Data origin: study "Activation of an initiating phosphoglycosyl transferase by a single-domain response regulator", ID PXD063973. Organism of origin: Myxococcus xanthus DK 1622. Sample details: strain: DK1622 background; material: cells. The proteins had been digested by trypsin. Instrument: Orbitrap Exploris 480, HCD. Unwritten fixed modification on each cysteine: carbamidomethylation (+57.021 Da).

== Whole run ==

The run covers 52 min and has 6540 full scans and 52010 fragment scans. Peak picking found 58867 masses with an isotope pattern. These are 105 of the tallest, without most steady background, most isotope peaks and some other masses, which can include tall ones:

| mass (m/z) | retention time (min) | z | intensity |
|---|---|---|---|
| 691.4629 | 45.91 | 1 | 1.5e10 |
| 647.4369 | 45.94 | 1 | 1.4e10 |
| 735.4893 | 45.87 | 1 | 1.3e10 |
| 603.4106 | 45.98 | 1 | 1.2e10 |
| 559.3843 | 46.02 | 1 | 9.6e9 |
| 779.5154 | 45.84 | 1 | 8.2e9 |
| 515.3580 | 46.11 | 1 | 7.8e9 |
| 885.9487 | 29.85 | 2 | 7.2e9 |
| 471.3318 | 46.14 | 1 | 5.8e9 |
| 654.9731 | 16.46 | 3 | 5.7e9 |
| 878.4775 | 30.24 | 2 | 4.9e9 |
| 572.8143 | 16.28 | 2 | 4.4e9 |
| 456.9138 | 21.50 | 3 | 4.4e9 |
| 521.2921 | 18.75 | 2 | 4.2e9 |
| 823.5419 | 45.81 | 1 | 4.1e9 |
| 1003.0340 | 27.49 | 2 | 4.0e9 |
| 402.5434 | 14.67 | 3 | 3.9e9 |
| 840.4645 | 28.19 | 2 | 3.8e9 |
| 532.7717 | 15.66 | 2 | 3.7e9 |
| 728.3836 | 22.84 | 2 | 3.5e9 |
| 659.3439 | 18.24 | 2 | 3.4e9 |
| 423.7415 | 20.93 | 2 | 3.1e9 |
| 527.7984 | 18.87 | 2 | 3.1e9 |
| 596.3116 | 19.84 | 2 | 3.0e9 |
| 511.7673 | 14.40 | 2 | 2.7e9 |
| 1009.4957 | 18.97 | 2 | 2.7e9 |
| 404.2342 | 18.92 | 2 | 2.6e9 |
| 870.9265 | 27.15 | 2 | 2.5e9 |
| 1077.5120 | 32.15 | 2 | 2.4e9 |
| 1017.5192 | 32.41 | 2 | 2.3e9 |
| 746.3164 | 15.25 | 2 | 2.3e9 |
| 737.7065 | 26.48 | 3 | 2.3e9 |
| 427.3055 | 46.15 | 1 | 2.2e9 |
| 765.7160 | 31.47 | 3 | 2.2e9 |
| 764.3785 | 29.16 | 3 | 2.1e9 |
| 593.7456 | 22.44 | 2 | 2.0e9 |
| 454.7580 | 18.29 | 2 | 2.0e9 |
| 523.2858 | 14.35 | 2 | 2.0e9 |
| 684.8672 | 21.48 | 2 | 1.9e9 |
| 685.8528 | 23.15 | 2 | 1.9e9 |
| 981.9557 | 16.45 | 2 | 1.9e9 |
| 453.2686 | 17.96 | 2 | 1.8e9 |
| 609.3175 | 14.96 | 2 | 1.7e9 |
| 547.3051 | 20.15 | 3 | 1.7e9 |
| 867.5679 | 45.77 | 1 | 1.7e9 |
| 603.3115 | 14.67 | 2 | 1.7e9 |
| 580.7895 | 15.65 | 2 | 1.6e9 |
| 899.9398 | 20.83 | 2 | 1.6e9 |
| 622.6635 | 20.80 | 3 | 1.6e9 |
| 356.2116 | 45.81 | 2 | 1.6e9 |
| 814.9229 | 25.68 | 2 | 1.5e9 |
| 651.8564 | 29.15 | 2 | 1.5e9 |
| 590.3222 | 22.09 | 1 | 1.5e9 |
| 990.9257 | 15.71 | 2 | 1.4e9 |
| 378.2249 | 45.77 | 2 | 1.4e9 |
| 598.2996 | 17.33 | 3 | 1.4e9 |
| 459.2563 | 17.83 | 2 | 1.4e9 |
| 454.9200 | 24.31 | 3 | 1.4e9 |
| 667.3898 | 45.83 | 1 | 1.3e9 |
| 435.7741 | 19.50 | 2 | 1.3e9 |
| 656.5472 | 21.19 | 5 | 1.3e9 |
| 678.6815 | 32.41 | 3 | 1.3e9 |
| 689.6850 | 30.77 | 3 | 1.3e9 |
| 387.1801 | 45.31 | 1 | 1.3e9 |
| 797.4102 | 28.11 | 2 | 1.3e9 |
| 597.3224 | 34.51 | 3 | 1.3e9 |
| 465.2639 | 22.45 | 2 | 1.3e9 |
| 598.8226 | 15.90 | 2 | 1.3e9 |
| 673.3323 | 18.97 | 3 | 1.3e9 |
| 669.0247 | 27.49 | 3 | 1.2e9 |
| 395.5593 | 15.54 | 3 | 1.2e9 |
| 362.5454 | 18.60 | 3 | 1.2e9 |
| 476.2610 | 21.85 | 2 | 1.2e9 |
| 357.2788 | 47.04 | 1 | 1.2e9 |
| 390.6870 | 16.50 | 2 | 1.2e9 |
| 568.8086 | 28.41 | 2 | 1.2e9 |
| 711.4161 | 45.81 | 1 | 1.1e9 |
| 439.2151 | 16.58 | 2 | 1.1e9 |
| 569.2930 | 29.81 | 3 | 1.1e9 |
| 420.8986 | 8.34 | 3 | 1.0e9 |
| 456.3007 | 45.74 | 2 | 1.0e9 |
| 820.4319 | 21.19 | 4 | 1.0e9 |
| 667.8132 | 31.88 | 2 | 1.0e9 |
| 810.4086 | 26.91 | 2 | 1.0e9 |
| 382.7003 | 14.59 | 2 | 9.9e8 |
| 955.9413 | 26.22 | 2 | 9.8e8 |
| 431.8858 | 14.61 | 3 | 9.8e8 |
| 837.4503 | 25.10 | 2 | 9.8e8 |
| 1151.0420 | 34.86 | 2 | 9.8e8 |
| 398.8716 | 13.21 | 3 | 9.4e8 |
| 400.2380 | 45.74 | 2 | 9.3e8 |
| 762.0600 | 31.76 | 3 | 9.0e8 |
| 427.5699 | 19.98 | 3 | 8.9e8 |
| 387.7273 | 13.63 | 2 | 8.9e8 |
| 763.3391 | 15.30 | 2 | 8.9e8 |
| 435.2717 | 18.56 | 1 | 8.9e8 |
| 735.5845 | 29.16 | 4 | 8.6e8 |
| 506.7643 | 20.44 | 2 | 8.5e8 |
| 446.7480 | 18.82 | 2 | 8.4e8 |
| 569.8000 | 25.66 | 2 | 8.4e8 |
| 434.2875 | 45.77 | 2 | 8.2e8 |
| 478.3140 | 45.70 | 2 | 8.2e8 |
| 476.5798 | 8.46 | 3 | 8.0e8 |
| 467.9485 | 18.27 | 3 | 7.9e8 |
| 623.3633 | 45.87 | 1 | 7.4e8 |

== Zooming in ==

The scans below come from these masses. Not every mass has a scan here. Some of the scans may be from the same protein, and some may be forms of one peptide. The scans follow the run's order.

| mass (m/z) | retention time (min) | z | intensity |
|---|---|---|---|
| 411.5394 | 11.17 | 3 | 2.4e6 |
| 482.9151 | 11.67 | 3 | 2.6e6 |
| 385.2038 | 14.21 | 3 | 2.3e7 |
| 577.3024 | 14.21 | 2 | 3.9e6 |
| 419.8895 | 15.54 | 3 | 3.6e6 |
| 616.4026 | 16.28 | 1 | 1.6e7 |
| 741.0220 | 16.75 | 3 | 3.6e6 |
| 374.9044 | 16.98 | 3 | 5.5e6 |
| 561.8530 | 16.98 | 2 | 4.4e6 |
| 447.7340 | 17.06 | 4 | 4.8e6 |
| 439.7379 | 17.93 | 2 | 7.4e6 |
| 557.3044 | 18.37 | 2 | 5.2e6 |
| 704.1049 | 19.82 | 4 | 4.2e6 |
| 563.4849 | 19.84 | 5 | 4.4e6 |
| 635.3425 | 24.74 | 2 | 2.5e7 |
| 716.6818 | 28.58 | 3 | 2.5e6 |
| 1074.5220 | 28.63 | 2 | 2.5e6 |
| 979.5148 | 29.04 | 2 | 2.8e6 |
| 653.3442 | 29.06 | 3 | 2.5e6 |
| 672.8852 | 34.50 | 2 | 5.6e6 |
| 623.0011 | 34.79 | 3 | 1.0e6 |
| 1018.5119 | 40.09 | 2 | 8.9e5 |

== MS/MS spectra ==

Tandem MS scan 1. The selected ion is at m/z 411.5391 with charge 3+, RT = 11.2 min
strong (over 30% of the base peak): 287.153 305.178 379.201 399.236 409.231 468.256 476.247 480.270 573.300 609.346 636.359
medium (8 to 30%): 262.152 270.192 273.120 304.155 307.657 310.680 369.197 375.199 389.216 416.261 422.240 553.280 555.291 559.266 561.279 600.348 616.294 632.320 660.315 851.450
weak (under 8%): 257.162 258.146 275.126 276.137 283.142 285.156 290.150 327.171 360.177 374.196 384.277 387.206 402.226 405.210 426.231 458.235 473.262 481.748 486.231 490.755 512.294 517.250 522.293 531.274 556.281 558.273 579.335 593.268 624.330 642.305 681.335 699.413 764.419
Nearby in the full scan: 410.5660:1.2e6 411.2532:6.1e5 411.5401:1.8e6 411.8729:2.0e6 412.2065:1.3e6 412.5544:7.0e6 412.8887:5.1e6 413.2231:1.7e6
Likeliest peptide: RLECTPSVDR (confidence 0.99)
Source protein: histidine kinase (MXAN_4432, Q1D420)
Labelled peaks:
ion	m/z
y2+	290.150
y3+	389.216
y4+	476.247
y5+	573.300
y5++	287.153
b2+	270.192
b3+	399.236
b4+	559.266
b5+	660.315
y2-NH3+	273.120
y4-H2O+	458.235
y5-H2O+	555.291
b5-H2O+	642.305
a4+	531.274
a5+	632.320

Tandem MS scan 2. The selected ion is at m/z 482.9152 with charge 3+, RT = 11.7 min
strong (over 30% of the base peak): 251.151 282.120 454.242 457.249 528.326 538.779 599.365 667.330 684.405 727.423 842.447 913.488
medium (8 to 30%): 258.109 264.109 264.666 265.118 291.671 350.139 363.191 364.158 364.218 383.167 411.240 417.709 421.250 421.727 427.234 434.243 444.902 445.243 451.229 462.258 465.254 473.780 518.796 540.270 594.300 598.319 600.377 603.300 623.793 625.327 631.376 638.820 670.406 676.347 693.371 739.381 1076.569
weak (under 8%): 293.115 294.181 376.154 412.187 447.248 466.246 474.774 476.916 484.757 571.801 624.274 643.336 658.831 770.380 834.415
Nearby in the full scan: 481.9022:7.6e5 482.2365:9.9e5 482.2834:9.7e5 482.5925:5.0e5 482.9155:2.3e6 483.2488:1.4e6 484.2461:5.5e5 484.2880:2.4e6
Likeliest peptide: LGAEYADGAAPQKR (confidence 0.99)
Source protein: Dipeptidase (MXAN_6589, Q1CY13)
Labelled peaks:
ion	m/z
y4+	528.326
y4++	264.666
y5+	599.365
y6+	670.406
y7+	727.423
y7++	364.218
y8+	842.447
y8++	421.727
y9+	913.488
y9++	457.249
y10++	538.779
y11++	603.300
y12++	638.820
y13++	667.330
y5-NH3++	291.671
y11-H2O++	594.300
parent-H2O+++	476.916
int. GAE	258.109
int. EY-CO	265.118
int. EY	293.115
int. YAD	350.139

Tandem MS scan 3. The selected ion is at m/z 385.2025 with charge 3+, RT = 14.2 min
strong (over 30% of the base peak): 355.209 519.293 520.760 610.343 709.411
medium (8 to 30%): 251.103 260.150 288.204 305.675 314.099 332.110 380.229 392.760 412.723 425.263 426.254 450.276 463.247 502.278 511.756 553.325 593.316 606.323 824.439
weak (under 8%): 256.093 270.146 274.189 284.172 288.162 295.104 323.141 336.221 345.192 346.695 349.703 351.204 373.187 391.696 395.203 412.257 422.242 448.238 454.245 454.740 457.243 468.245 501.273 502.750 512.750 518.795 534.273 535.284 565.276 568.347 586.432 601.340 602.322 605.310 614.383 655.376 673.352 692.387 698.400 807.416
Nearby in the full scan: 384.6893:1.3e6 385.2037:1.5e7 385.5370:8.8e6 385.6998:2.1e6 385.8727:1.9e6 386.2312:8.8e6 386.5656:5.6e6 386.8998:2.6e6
Likeliest peptide: IDTDVGQHLR (confidence 0.99)
Source protein: histidine kinase (MXAN_4432, Q1D420)
Labelled peaks:
ion	m/z
y2+	288.204
y3+	425.263
y4+	553.325
y5+	610.343
y5++	305.675
y6+	709.411
y6++	355.209
y7+	824.439
y7++	412.723
y8++	463.247
y9++	520.760
y5-NH3+	593.316
y6-NH3+	692.387
y6-NH3++	346.695
y7-NH3+	807.416
y8-H2O++	454.245
y9-H2O++	511.756
int. DTD-H2O	314.099
int. DTD	332.110

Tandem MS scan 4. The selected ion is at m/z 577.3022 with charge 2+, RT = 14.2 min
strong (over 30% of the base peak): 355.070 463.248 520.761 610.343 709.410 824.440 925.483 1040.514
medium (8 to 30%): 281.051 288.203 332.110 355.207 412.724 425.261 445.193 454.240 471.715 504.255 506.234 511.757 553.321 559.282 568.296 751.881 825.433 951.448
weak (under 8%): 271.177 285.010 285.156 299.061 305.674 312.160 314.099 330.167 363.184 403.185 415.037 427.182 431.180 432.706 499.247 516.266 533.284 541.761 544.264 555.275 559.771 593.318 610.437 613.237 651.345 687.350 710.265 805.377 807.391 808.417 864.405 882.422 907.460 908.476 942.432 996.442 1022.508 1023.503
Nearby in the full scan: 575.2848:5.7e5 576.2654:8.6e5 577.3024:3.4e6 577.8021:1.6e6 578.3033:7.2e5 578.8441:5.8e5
The same neutral mass as scan 3, in a different charge state and at about the same time. The peaks in common include scan 3's y5+, y5++, y6+, y6++, y7+, y7++, y8++ and y9++.
Likeliest peptide: IDTDVGQHLR (confidence 0.99)
Source protein: histidine kinase (MXAN_4432, Q1D420)
Labelled peaks:
ion	m/z
y2+	288.203
y3+	425.261
y4+	553.321
y5+	610.343
y5++	305.674
y6+	709.410
y6++	355.207
y7+	824.440
y7++	412.724
y8+	925.483
y8++	463.248
y9+	1040.514
y9++	520.761
b3+	330.167
b4+	445.193
b5+	544.264
y2-NH3+	271.177
y5-NH3+	593.318
y8-H2O++	454.240
y9-H2O+	1022.508
y9-H2O++	511.757
b3-H2O+	312.160
b4-H2O+	427.182
a5+	516.266
parent-H2O++	568.296
int. VGQ	285.156
int. DTD-H2O	314.099
int. DTD	332.110
int. DTDV	431.180
y9-H2O+ isotope	1023.503

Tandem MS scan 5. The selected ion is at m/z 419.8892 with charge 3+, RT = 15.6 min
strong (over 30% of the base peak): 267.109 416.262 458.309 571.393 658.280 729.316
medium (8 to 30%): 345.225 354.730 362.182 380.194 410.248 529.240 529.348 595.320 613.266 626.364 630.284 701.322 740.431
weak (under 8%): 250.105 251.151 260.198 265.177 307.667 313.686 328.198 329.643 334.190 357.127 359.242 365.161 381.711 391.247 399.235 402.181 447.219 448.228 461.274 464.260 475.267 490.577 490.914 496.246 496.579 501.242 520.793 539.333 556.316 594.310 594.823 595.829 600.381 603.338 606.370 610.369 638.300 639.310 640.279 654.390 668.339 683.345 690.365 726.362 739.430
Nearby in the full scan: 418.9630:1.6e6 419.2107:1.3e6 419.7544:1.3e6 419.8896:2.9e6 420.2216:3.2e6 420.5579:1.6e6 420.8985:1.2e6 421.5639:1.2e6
Likeliest peptide: ARDGEEALGLAR (confidence 0.90)
Source protein: histidine kinase (MXAN_4432, Q1D420)
Labelled peaks:
ion	m/z
y3+	359.242
y4+	416.262
y5+	529.348
y5++	265.177
y6+	600.381
b5+	529.240
b6+	658.280
b6++	329.643
b7+	729.316
b7++	365.161
y4-NH3+	399.235
b6-H2O+	640.279
a5+	501.242
a6+	630.284
a7+	701.322

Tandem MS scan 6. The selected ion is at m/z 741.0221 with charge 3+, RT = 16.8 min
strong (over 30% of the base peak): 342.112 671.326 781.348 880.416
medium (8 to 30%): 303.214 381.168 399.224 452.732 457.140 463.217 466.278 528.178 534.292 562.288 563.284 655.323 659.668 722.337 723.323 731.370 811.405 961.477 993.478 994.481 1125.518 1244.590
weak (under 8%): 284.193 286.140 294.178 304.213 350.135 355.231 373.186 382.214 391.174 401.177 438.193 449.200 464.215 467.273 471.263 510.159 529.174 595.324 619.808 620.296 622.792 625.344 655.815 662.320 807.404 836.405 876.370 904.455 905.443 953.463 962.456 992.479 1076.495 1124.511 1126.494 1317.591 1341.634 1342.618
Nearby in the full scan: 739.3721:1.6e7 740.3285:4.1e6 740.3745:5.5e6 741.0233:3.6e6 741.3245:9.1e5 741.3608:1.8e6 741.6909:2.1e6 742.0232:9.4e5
Likeliest peptide: RDEPPADVPPADGPPDEPPPR (confidence 0.99)
Source protein: Stringent starvation protein B (MXAN_2058, Q1DAN6)
Labelled peaks:
ion	m/z
y4+	466.278
y5+	595.324
y7+	807.404
y8+	904.455
y8++	452.732
y9+	961.477
y10+	1076.495
y12+	1244.590
y12++	622.792
y13+	1341.634
y13++	671.326
b3+	401.177
b7+	781.348
b7++	391.174
b8+	880.416
b13+	1317.591
y13-H2O++	662.320
a3+	373.186
int. ADV	286.140

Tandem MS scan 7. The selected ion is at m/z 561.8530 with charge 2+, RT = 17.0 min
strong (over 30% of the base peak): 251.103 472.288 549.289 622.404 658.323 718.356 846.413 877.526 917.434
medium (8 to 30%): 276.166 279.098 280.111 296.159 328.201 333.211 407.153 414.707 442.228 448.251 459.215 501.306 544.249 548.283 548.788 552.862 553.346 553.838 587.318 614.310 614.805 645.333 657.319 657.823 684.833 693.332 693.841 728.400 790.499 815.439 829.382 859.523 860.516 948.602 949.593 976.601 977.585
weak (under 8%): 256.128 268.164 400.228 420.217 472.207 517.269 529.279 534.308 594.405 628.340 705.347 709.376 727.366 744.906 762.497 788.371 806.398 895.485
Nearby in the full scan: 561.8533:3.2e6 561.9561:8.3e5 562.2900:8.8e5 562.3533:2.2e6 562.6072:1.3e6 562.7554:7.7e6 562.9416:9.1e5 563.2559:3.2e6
Likeliest peptide: RPGVLVPASVK (confidence 0.90)
Source protein: Stringent starvation protein B (MXAN_2058, Q1DAN6)
Labelled peaks:
ion	m/z
y3+	333.211
y5+	501.306
b6+	622.404
b8+	790.499
b9+	877.526
b10+	976.601
y10-H2O+	948.602
b9-H2O+	859.523
a8+	762.497
parent-NH3++	553.346
Probably mixed in: DYQMDPVTR (2+, m/z 562.76): y2+ 276.166, b2+ 279.098, y4+ 472.288, y5+ 587.318, y6+ 718.356, y7+ 846.413

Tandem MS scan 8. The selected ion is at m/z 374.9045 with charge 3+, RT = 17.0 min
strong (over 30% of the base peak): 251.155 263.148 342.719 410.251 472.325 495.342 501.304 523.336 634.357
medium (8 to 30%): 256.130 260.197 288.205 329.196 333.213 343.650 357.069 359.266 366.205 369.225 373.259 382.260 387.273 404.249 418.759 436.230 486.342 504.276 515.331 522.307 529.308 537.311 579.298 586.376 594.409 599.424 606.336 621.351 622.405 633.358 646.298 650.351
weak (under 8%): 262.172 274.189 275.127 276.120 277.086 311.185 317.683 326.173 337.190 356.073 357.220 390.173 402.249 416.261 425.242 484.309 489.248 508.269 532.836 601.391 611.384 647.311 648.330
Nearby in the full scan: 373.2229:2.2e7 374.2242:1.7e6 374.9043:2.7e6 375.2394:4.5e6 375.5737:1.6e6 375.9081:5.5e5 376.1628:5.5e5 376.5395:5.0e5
The same neutral mass as scan 7, in a different charge state and at about the same time. Shared peaks include scan 7's b6+, y3+ and y5+.
Likeliest peptide: RPGVLVPASVK (confidence 0.99)
Source protein: Stringent starvation protein B (MXAN_2058, Q1DAN6)
Labelled peaks:
ion	m/z
y3+	333.213
y4+	404.249
y5+	501.304
y5++	251.155
b3+	311.185
b4+	410.251
b5+	523.336
b5++	262.172
b6+	622.405
a4+	382.260
a5+	495.342
a6+	594.409
parent-NH3+++	369.225
int. PAS	256.130

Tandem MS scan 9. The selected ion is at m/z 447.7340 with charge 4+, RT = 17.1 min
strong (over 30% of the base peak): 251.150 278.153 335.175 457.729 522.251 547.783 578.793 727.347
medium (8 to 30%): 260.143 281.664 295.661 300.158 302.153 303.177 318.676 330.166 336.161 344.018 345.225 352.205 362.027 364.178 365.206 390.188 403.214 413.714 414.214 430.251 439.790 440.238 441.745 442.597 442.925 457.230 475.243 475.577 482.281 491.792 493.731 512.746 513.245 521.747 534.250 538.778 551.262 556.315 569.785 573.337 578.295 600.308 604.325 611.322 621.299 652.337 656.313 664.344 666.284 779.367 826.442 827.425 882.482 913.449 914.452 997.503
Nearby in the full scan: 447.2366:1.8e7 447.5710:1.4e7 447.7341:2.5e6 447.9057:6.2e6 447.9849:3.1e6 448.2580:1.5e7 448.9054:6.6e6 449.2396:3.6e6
Likeliest peptide: ARHPQLVVTDHMMPR (confidence 0.90)
Source protein: histidine kinase (MXAN_4432, Q1D420)
Labelled peaks:
ion	m/z
y3+	403.214
y4+	534.250
y5++	336.161
y8++	493.731
y12+++	475.243
b3+	365.206
b5++	295.661
b6++	352.205
y12+++ isotope	475.577
Probably mixed in: ALLESVASEHGAR (3+, m/z 447.24): y3+ 303.177, y4+ 440.238, y6+ 656.313, y7+ 727.347, y9+ 913.449

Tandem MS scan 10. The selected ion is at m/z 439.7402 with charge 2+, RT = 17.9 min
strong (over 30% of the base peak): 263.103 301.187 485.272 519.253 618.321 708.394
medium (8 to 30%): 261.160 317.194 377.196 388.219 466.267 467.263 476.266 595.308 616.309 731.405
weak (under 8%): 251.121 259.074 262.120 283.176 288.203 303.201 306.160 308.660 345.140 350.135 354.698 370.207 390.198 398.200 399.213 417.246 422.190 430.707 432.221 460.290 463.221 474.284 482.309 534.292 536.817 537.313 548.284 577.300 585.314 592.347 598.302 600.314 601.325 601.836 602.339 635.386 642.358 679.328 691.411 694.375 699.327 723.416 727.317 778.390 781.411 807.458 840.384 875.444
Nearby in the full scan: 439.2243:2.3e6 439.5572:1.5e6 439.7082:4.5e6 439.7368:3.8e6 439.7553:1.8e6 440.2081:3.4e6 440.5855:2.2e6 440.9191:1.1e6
Likeliest peptide: FLVSDAAR (confidence 0.99)
Source protein: 2,3-dihydro-2,3-dihydroxybenzoate dehydrogenase (MXAN_3647, Q1D689)
Labelled peaks:
ion	m/z
y3+	317.194
y4+	432.221
y5+	519.253
y6+	618.321
y7+	731.405
b2+	261.160
y6-H2O+	600.314
int. SDAA	345.140
Probably mixed in: FVGHDGNIVAMR (3+, m/z 439.22): y2+ 306.160, y3+ 377.196, y4+ 476.266, b7+ 727.317, y8+ 875.444

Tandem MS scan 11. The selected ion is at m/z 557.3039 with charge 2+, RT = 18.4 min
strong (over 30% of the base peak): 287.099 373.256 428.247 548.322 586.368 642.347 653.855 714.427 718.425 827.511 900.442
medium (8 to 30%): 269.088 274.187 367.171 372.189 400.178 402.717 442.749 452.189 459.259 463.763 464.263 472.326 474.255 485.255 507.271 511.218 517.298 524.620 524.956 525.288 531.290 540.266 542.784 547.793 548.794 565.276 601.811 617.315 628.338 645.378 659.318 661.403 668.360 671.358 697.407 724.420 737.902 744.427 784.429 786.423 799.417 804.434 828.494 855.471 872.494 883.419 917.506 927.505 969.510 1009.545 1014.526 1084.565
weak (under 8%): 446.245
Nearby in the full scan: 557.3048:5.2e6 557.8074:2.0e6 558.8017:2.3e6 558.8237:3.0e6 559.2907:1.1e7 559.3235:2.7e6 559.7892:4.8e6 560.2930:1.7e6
Likeliest peptide: DGNLQNVVVR (confidence 0.99)
Source protein: Lipoprotein (MXAN_5315, Q1D1K7)
Labelled peaks:
ion	m/z
y2+	274.187
y3+	373.256
y4+	472.326
y5+	586.368
y6+	714.427
y7+	827.511
b3+	287.099
y6-NH3+	697.407
b3-H2O+	269.088
b5-NH3+	511.218
parent-NH3++	548.794

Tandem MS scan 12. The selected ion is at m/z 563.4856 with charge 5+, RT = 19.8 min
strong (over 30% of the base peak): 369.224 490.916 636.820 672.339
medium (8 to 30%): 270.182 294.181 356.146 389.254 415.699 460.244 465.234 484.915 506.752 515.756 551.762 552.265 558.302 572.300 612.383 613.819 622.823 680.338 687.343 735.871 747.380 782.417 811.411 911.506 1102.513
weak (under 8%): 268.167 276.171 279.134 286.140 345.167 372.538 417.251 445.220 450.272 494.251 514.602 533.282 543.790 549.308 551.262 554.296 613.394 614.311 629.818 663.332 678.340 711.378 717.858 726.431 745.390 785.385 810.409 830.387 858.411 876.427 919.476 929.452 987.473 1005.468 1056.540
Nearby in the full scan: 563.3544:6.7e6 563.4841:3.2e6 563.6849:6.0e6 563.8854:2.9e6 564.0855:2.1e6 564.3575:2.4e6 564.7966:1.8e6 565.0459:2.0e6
Likeliest peptide: DAVAAHGAHVTLEAPEEPVHAQVDPPR (confidence 0.99)
Source protein: histidine kinase (MXAN_4432, Q1D420)
Labelled peaks:
ion	m/z
y3+	369.224
y6+	711.378
y7+	782.417
y8+	919.476
y8++	460.244
y10++	558.302
y10+++	372.538
y11++	622.823
y12++	687.343
y13++	735.871
y13+++	490.916
b3+	286.140
b9+	830.387
b9++	415.699
b10+	929.452
b10++	465.234
b11++	515.756
b12++	572.300
b13++	636.820
b14++	672.339
b16++	785.385
y11-H2O++	613.819
y11-NH3++	614.311
y12-H2O++	678.340
b11-H2O++	506.752
b14-H2O++	663.332
int. PEE	356.146
int. PVHAQ	533.282
int. PEEPV	552.265

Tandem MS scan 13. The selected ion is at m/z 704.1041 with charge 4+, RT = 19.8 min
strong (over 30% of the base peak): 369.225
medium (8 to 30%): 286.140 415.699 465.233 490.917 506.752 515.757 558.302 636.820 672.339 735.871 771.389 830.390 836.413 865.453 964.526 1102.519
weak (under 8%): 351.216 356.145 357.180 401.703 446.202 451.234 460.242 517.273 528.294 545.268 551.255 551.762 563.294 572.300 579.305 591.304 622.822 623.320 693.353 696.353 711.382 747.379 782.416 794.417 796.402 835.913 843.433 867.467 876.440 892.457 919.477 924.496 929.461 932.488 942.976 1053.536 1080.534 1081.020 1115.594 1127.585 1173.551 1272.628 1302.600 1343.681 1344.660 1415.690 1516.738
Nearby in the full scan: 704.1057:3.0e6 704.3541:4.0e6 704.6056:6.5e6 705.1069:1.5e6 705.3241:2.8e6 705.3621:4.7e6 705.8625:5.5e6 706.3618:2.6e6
The same neutral mass as scan 12, at another charge and at about the same time. Recurring here: that scan's y6+, y7+, y8+, y8++, y10++, y11++, y13++ and y13+++.
Likeliest peptide: DAVAAHGAHVTLEAPEEPVHAQVDPPR (confidence 0.99)
Source protein: histidine kinase (MXAN_4432, Q1D420)
Labelled peaks:
ion	m/z
y3+	369.225
y6+	711.382
y7+	782.416
y8+	919.477
y8++	460.242
y10+	1115.594
y10++	558.302
y11++	622.822
y13++	735.871
y13+++	490.917
y14++	771.389
y15++	835.913
y16++	892.457
y17++	942.976
y24+++	843.433
b3+	286.140
b4+	357.180
b9+	830.390
b9++	415.699
b10+	929.461
b10++	465.233
b11++	515.757
b12++	572.300
b13+	1272.628
b13++	636.820
b14+	1343.681
b14++	672.339
y3-H2O+	351.216
y8-H2O++	451.234
b11-H2O++	506.752
b12-H2O++	563.294
int. PEE	356.145
y11++ isotope	623.320
y15++ isotope	836.413

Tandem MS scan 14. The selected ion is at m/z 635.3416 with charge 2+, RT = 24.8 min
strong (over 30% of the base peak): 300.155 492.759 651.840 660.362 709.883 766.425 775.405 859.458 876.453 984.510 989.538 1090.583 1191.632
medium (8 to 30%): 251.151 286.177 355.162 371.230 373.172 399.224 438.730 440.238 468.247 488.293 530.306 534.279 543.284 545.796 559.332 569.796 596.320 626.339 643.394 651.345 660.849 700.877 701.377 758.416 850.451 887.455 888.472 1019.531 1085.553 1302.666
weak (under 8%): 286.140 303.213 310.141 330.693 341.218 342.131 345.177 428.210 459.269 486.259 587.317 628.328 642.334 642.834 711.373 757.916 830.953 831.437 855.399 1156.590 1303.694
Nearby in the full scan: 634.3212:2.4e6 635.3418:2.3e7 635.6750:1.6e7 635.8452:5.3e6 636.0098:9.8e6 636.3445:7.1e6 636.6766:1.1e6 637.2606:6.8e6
Likeliest peptide: IATPEDIANAVR (confidence 0.99)
Source protein: 2,3-dihydro-2,3-dihydroxybenzoate dehydrogenase (MXAN_3647, Q1D689)
Labelled peaks:
ion	m/z
y4+	459.269
y5+	530.306
y6+	643.394
y7+	758.416
y8+	887.455
y9+	984.510
y9++	492.759
y10+	1085.553
y10++	543.284
y11+	1156.590
b3+	286.177
y10-H2O++	534.279
y11-H2O++	569.796
parent-H2O++	626.339
int. DIA	300.155
int. PED	342.131

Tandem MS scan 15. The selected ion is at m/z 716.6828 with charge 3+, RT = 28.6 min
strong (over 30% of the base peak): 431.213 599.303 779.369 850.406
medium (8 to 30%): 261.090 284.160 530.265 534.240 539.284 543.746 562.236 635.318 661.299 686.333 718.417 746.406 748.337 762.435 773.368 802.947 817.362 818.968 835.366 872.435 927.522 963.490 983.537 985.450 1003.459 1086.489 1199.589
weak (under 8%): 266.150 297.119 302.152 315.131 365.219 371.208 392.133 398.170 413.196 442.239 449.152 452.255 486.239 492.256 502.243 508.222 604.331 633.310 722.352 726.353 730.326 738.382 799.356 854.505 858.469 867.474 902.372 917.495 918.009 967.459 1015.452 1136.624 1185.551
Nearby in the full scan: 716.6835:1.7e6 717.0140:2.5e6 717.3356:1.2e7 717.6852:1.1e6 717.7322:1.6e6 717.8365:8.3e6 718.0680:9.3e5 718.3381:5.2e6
Likeliest peptide: ALWADDSGAQAVIAGSPEAYR (confidence 0.90)
Source protein: 2,3-dihydro-2,3-dihydroxybenzoate dehydrogenase (MXAN_3647, Q1D689)
Labelled peaks:
ion	m/z
y5+	635.318
y6+	722.352
y7+	779.369
y8+	850.406
y9+	963.490
b3+	371.208
b4+	442.239
b10+	1015.452
b11+	1086.489
b12+	1185.551

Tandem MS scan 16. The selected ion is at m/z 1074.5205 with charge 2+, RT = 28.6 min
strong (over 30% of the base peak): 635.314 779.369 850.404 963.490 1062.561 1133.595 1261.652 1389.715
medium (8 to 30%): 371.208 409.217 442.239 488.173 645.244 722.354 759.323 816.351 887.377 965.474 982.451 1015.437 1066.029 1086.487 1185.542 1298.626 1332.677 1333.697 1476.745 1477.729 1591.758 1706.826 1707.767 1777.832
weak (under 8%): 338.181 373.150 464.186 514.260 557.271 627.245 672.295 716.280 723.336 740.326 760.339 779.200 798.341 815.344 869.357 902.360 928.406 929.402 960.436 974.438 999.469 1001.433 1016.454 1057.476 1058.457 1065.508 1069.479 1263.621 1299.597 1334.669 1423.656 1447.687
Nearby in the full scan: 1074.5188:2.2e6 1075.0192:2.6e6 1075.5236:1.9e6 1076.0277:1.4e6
Same neutral mass as scan 15, in a different charge state and at about the same time. Recurring here: scan 15's b10+, b11+, b12+, y5+, y6+, y7+, y8+ and y9+.
Likeliest peptide: ALWADDSGAQAVIAGSPEAYR (confidence 0.99)
Source protein: 2,3-dihydro-2,3-dihydroxybenzoate dehydrogenase (MXAN_3647, Q1D689)
Labelled peaks:
ion	m/z
y2+	338.181
y3+	409.217
y5+	635.314
y6+	722.354
y7+	779.369
y8+	850.404
y9+	963.490
y10+	1062.561
y11+	1133.595
y12+	1261.652
y13+	1332.677
y14+	1389.715
y15+	1476.745
y16+	1591.758
y17+	1706.826
y18+	1777.832
y19++	982.451
b3+	371.208
b4+	442.239
b5+	557.271
b6+	672.295
b7+	759.323
b8+	816.351
b9+	887.377
b10+	1015.437
b11+	1086.487
b12+	1185.542
b13+	1298.626
b8-H2O+	798.341
b11-NH3+	1069.479
parent-H2O++	1065.508
parent-NH3++	1066.029
int. WAD	373.150

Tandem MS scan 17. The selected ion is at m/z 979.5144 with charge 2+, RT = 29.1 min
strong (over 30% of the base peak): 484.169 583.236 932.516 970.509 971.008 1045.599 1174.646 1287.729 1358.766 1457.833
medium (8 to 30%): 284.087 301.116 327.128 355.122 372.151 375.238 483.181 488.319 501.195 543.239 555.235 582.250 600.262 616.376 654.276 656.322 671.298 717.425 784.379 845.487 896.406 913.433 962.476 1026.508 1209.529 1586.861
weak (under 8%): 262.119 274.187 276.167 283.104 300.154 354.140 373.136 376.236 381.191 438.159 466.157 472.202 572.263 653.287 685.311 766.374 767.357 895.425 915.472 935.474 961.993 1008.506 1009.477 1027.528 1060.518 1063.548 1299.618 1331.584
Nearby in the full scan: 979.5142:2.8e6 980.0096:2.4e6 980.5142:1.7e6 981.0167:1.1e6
Likeliest peptide: QGDAEVALEISQTQLTVR (confidence 0.99)
Source protein: histidine kinase (MXAN_4432, Q1D420)
Labelled peaks:
ion	m/z
y2+	274.187
y3+	375.238
y4+	488.319
y5+	616.376
y6+	717.425
y7+	845.487
y8+	932.516
y9+	1045.599
y10+	1174.646
y11+	1287.729
y12+	1358.766
y13+	1457.833
y14+	1586.861
y17++	915.472
b3+	301.116
b4+	372.151
b5+	501.195
b6+	600.262
b7+	671.298
b8+	784.379
b9+	913.433
b10+	1026.508
b3-H2O+	283.104
b3-NH3+	284.087
b4-H2O+	354.140
b4-NH3+	355.122
b5-H2O+	483.181
b5-NH3+	484.169
b6-H2O+	582.250
b6-NH3+	583.236
b7-H2O+	653.287
b7-NH3+	654.276
b8-H2O+	766.374
b8-NH3+	767.357
b9-H2O+	895.425
b9-NH3+	896.406
b10-H2O+	1008.506
b10-NH3+	1009.477
a6+	572.263
parent-H2O++	970.509
parent-NH3++	971.008
int. AEV	300.154
int. GDAE	373.136

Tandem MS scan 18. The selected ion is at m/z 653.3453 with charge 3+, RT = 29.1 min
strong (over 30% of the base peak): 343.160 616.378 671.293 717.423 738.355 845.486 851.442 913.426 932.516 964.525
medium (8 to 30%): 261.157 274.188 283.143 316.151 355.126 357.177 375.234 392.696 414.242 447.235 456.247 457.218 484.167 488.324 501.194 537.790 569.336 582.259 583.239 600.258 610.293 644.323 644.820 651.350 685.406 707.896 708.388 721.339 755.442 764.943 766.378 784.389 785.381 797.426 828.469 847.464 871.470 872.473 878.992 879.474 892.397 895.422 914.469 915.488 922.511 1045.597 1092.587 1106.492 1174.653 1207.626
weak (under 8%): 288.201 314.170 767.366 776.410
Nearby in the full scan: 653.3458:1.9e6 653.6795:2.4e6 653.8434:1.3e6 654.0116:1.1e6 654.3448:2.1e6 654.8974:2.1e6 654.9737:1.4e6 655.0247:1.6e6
Same neutral mass as scan 17, in a different charge state and at about the same time. Shared peaks include scan 17's y4+, y5+, y6+, y7+, y8+, y9+, y10+ and y17++.
Likeliest peptide: QGDAEVALEISQTQLTVR (confidence 0.99)
Source protein: histidine kinase (MXAN_4432, Q1D420)
Labelled peaks:
ion	m/z
y2+	274.188
y3+	375.234
y4+	488.324
y5+	616.378
y6+	717.423
y7+	845.486
y8+	932.516
y9+	1045.597
y10+	1174.653
y17++	915.488
b5+	501.194
b6+	600.258
b7+	671.293
b8+	784.389
b9+	913.426
y7-NH3+	828.469
y7-H2O++	414.242
b4-NH3+	355.126
b5-NH3+	484.167
b6-H2O+	582.259
b6-NH3+	583.239
b8-H2O+	766.378
b8-NH3+	767.366
b9-H2O+	895.422
int. ALE	314.170

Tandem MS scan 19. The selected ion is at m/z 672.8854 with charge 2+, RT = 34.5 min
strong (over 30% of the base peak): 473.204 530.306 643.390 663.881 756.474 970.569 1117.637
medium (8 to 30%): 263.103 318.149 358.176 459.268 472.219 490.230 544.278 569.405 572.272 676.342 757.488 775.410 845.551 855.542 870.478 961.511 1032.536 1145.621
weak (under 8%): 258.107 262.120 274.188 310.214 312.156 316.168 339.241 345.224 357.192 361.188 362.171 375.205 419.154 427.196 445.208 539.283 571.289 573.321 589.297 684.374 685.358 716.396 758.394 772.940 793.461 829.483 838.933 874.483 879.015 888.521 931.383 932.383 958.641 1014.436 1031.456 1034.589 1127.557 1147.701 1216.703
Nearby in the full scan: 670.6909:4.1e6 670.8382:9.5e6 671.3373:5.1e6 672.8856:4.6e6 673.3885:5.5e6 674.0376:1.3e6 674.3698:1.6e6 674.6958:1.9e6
Likeliest peptide: QVFDVLLANAVR (confidence 0.99)
Source protein: histidine kinase (MXAN_4432, Q1D420)
Labelled peaks:
ion	m/z
y2+	274.188
y3+	345.224
y4+	459.268
y5+	530.306
y6+	643.390
y7+	756.474
y8+	855.542
y9+	970.569
y10+	1117.637
y11+	1216.703
b3+	375.205
b4+	490.230
b5+	589.297
b3-H2O+	357.192
b3-NH3+	358.176
b4-H2O+	472.219
b4-NH3+	473.204
b5-H2O+	571.289
b5-NH3+	572.272
b6-H2O+	684.374
b6-NH3+	685.358
parent-H2O++	663.881
int. FD	263.103
int. VFD	362.171

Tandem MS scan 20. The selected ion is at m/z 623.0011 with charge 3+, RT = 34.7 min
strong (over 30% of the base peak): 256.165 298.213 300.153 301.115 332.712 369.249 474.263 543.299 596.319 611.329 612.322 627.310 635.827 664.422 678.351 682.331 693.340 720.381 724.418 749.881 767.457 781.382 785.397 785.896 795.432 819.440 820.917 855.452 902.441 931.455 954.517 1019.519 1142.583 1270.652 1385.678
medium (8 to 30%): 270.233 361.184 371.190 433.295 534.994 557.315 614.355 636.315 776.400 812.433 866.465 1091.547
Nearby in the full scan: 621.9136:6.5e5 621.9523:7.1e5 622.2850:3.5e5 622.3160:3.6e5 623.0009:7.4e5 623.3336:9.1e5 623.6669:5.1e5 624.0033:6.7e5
Likeliest peptide: LLAALDQGMVMIHLDAR (confidence 0.99)
Source protein: Stringent starvation protein B (MXAN_2058, Q1DAN6)
Labelled peaks:
ion	m/z
y3+	361.184
y4+	474.263
y5+	611.329
y6+	724.418
y7+	855.452
y8+	954.517
y10+	1142.583
y11+	1270.652
y11++	635.827
y12+	1385.678
y12++	693.340
y13++	749.881
y14++	785.397
y15++	820.917
b3+	298.213
b4+	369.249
y11-NH3++	627.310
y14-H2O++	776.400
int. LAA	256.165
int. DQG	301.115

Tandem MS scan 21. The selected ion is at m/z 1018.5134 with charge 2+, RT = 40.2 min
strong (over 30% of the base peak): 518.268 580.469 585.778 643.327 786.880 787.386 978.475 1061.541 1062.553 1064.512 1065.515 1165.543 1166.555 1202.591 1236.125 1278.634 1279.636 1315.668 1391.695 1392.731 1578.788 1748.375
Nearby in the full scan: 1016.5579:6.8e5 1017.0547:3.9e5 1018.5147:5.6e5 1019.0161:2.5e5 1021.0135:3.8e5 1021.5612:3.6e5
Likeliest peptide: not identified

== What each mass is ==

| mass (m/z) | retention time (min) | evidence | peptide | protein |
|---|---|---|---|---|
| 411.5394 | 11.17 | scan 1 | RLECTPSVDR | histidine kinase (Q1D420) |
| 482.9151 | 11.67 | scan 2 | LGAEYADGAAPQKR | Dipeptidase (Q1CY13) |
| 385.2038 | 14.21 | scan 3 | IDTDVGQHLR | histidine kinase (Q1D420) |
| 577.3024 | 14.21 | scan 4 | IDTDVGQHLR | histidine kinase (Q1D420) |
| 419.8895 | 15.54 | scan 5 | ARDGEEALGLAR | histidine kinase (Q1D420) |
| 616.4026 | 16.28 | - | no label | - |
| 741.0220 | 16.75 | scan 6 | RDEPPADVPPADGPPDEPPPR | Stringent starvation protein B (Q1DAN6) |
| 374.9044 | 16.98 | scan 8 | RPGVLVPASVK | Stringent starvation protein B (Q1DAN6) |
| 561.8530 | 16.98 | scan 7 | RPGVLVPASVK | Stringent starvation protein B (Q1DAN6) |
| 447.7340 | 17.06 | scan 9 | ARHPQLVVTDHMMPR | histidine kinase (Q1D420) |
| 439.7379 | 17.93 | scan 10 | FLVSDAAR | 2,3-dihydro-2,3-dihydroxybenzoate dehydrogenase (Q1D689) |
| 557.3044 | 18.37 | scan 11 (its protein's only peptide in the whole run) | DGNLQNVVVR | Lipoprotein (Q1D1K7) (rests on one peptide) |
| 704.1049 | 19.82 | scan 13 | DAVAAHGAHVTLEAPEEPVHAQVDPPR | histidine kinase (Q1D420) |
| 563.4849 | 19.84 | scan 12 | DAVAAHGAHVTLEAPEEPVHAQVDPPR | histidine kinase (Q1D420) |
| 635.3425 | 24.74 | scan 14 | IATPEDIANAVR | 2,3-dihydro-2,3-dihydroxybenzoate dehydrogenase (Q1D689) |
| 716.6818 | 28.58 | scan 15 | ALWADDSGAQAVIAGSPEAYR | 2,3-dihydro-2,3-dihydroxybenzoate dehydrogenase (Q1D689) |
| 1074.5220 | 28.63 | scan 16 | ALWADDSGAQAVIAGSPEAYR | 2,3-dihydro-2,3-dihydroxybenzoate dehydrogenase (Q1D689) |
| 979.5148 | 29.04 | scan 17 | QGDAEVALEISQTQLTVR | histidine kinase (Q1D420) |
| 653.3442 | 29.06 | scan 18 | QGDAEVALEISQTQLTVR | histidine kinase (Q1D420) |
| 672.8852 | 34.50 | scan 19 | QVFDVLLANAVR | histidine kinase (Q1D420) |
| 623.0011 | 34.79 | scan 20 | LLAALDQGMVMIHLDAR | Stringent starvation protein B (Q1DAN6) |
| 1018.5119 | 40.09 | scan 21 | no label | - |

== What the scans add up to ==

- Scans 1, 3, 4, 5, 9, 12, 13, 17, 18 and 19: 7 peptides of histidine kinase (MXAN_4432, Q1D420). These scans cover residues 31-57, 152-161, 197-233 and 236-265 of its 331 residues.
- Scans 6, 7, 8 and 20: 3 peptides of Stringent starvation protein B (MXAN_2058, Q1DAN6). These scans cover residues 13-40 and 144-164 of its 172 residues.
- Scans 10, 14, 15 and 16: 3 peptides of 2,3-dihydro-2,3-dihydroxybenzoate dehydrogenase (MXAN_3647, Q1D689). These scans cover residues 193-213 and 221-240 of its 257 residues.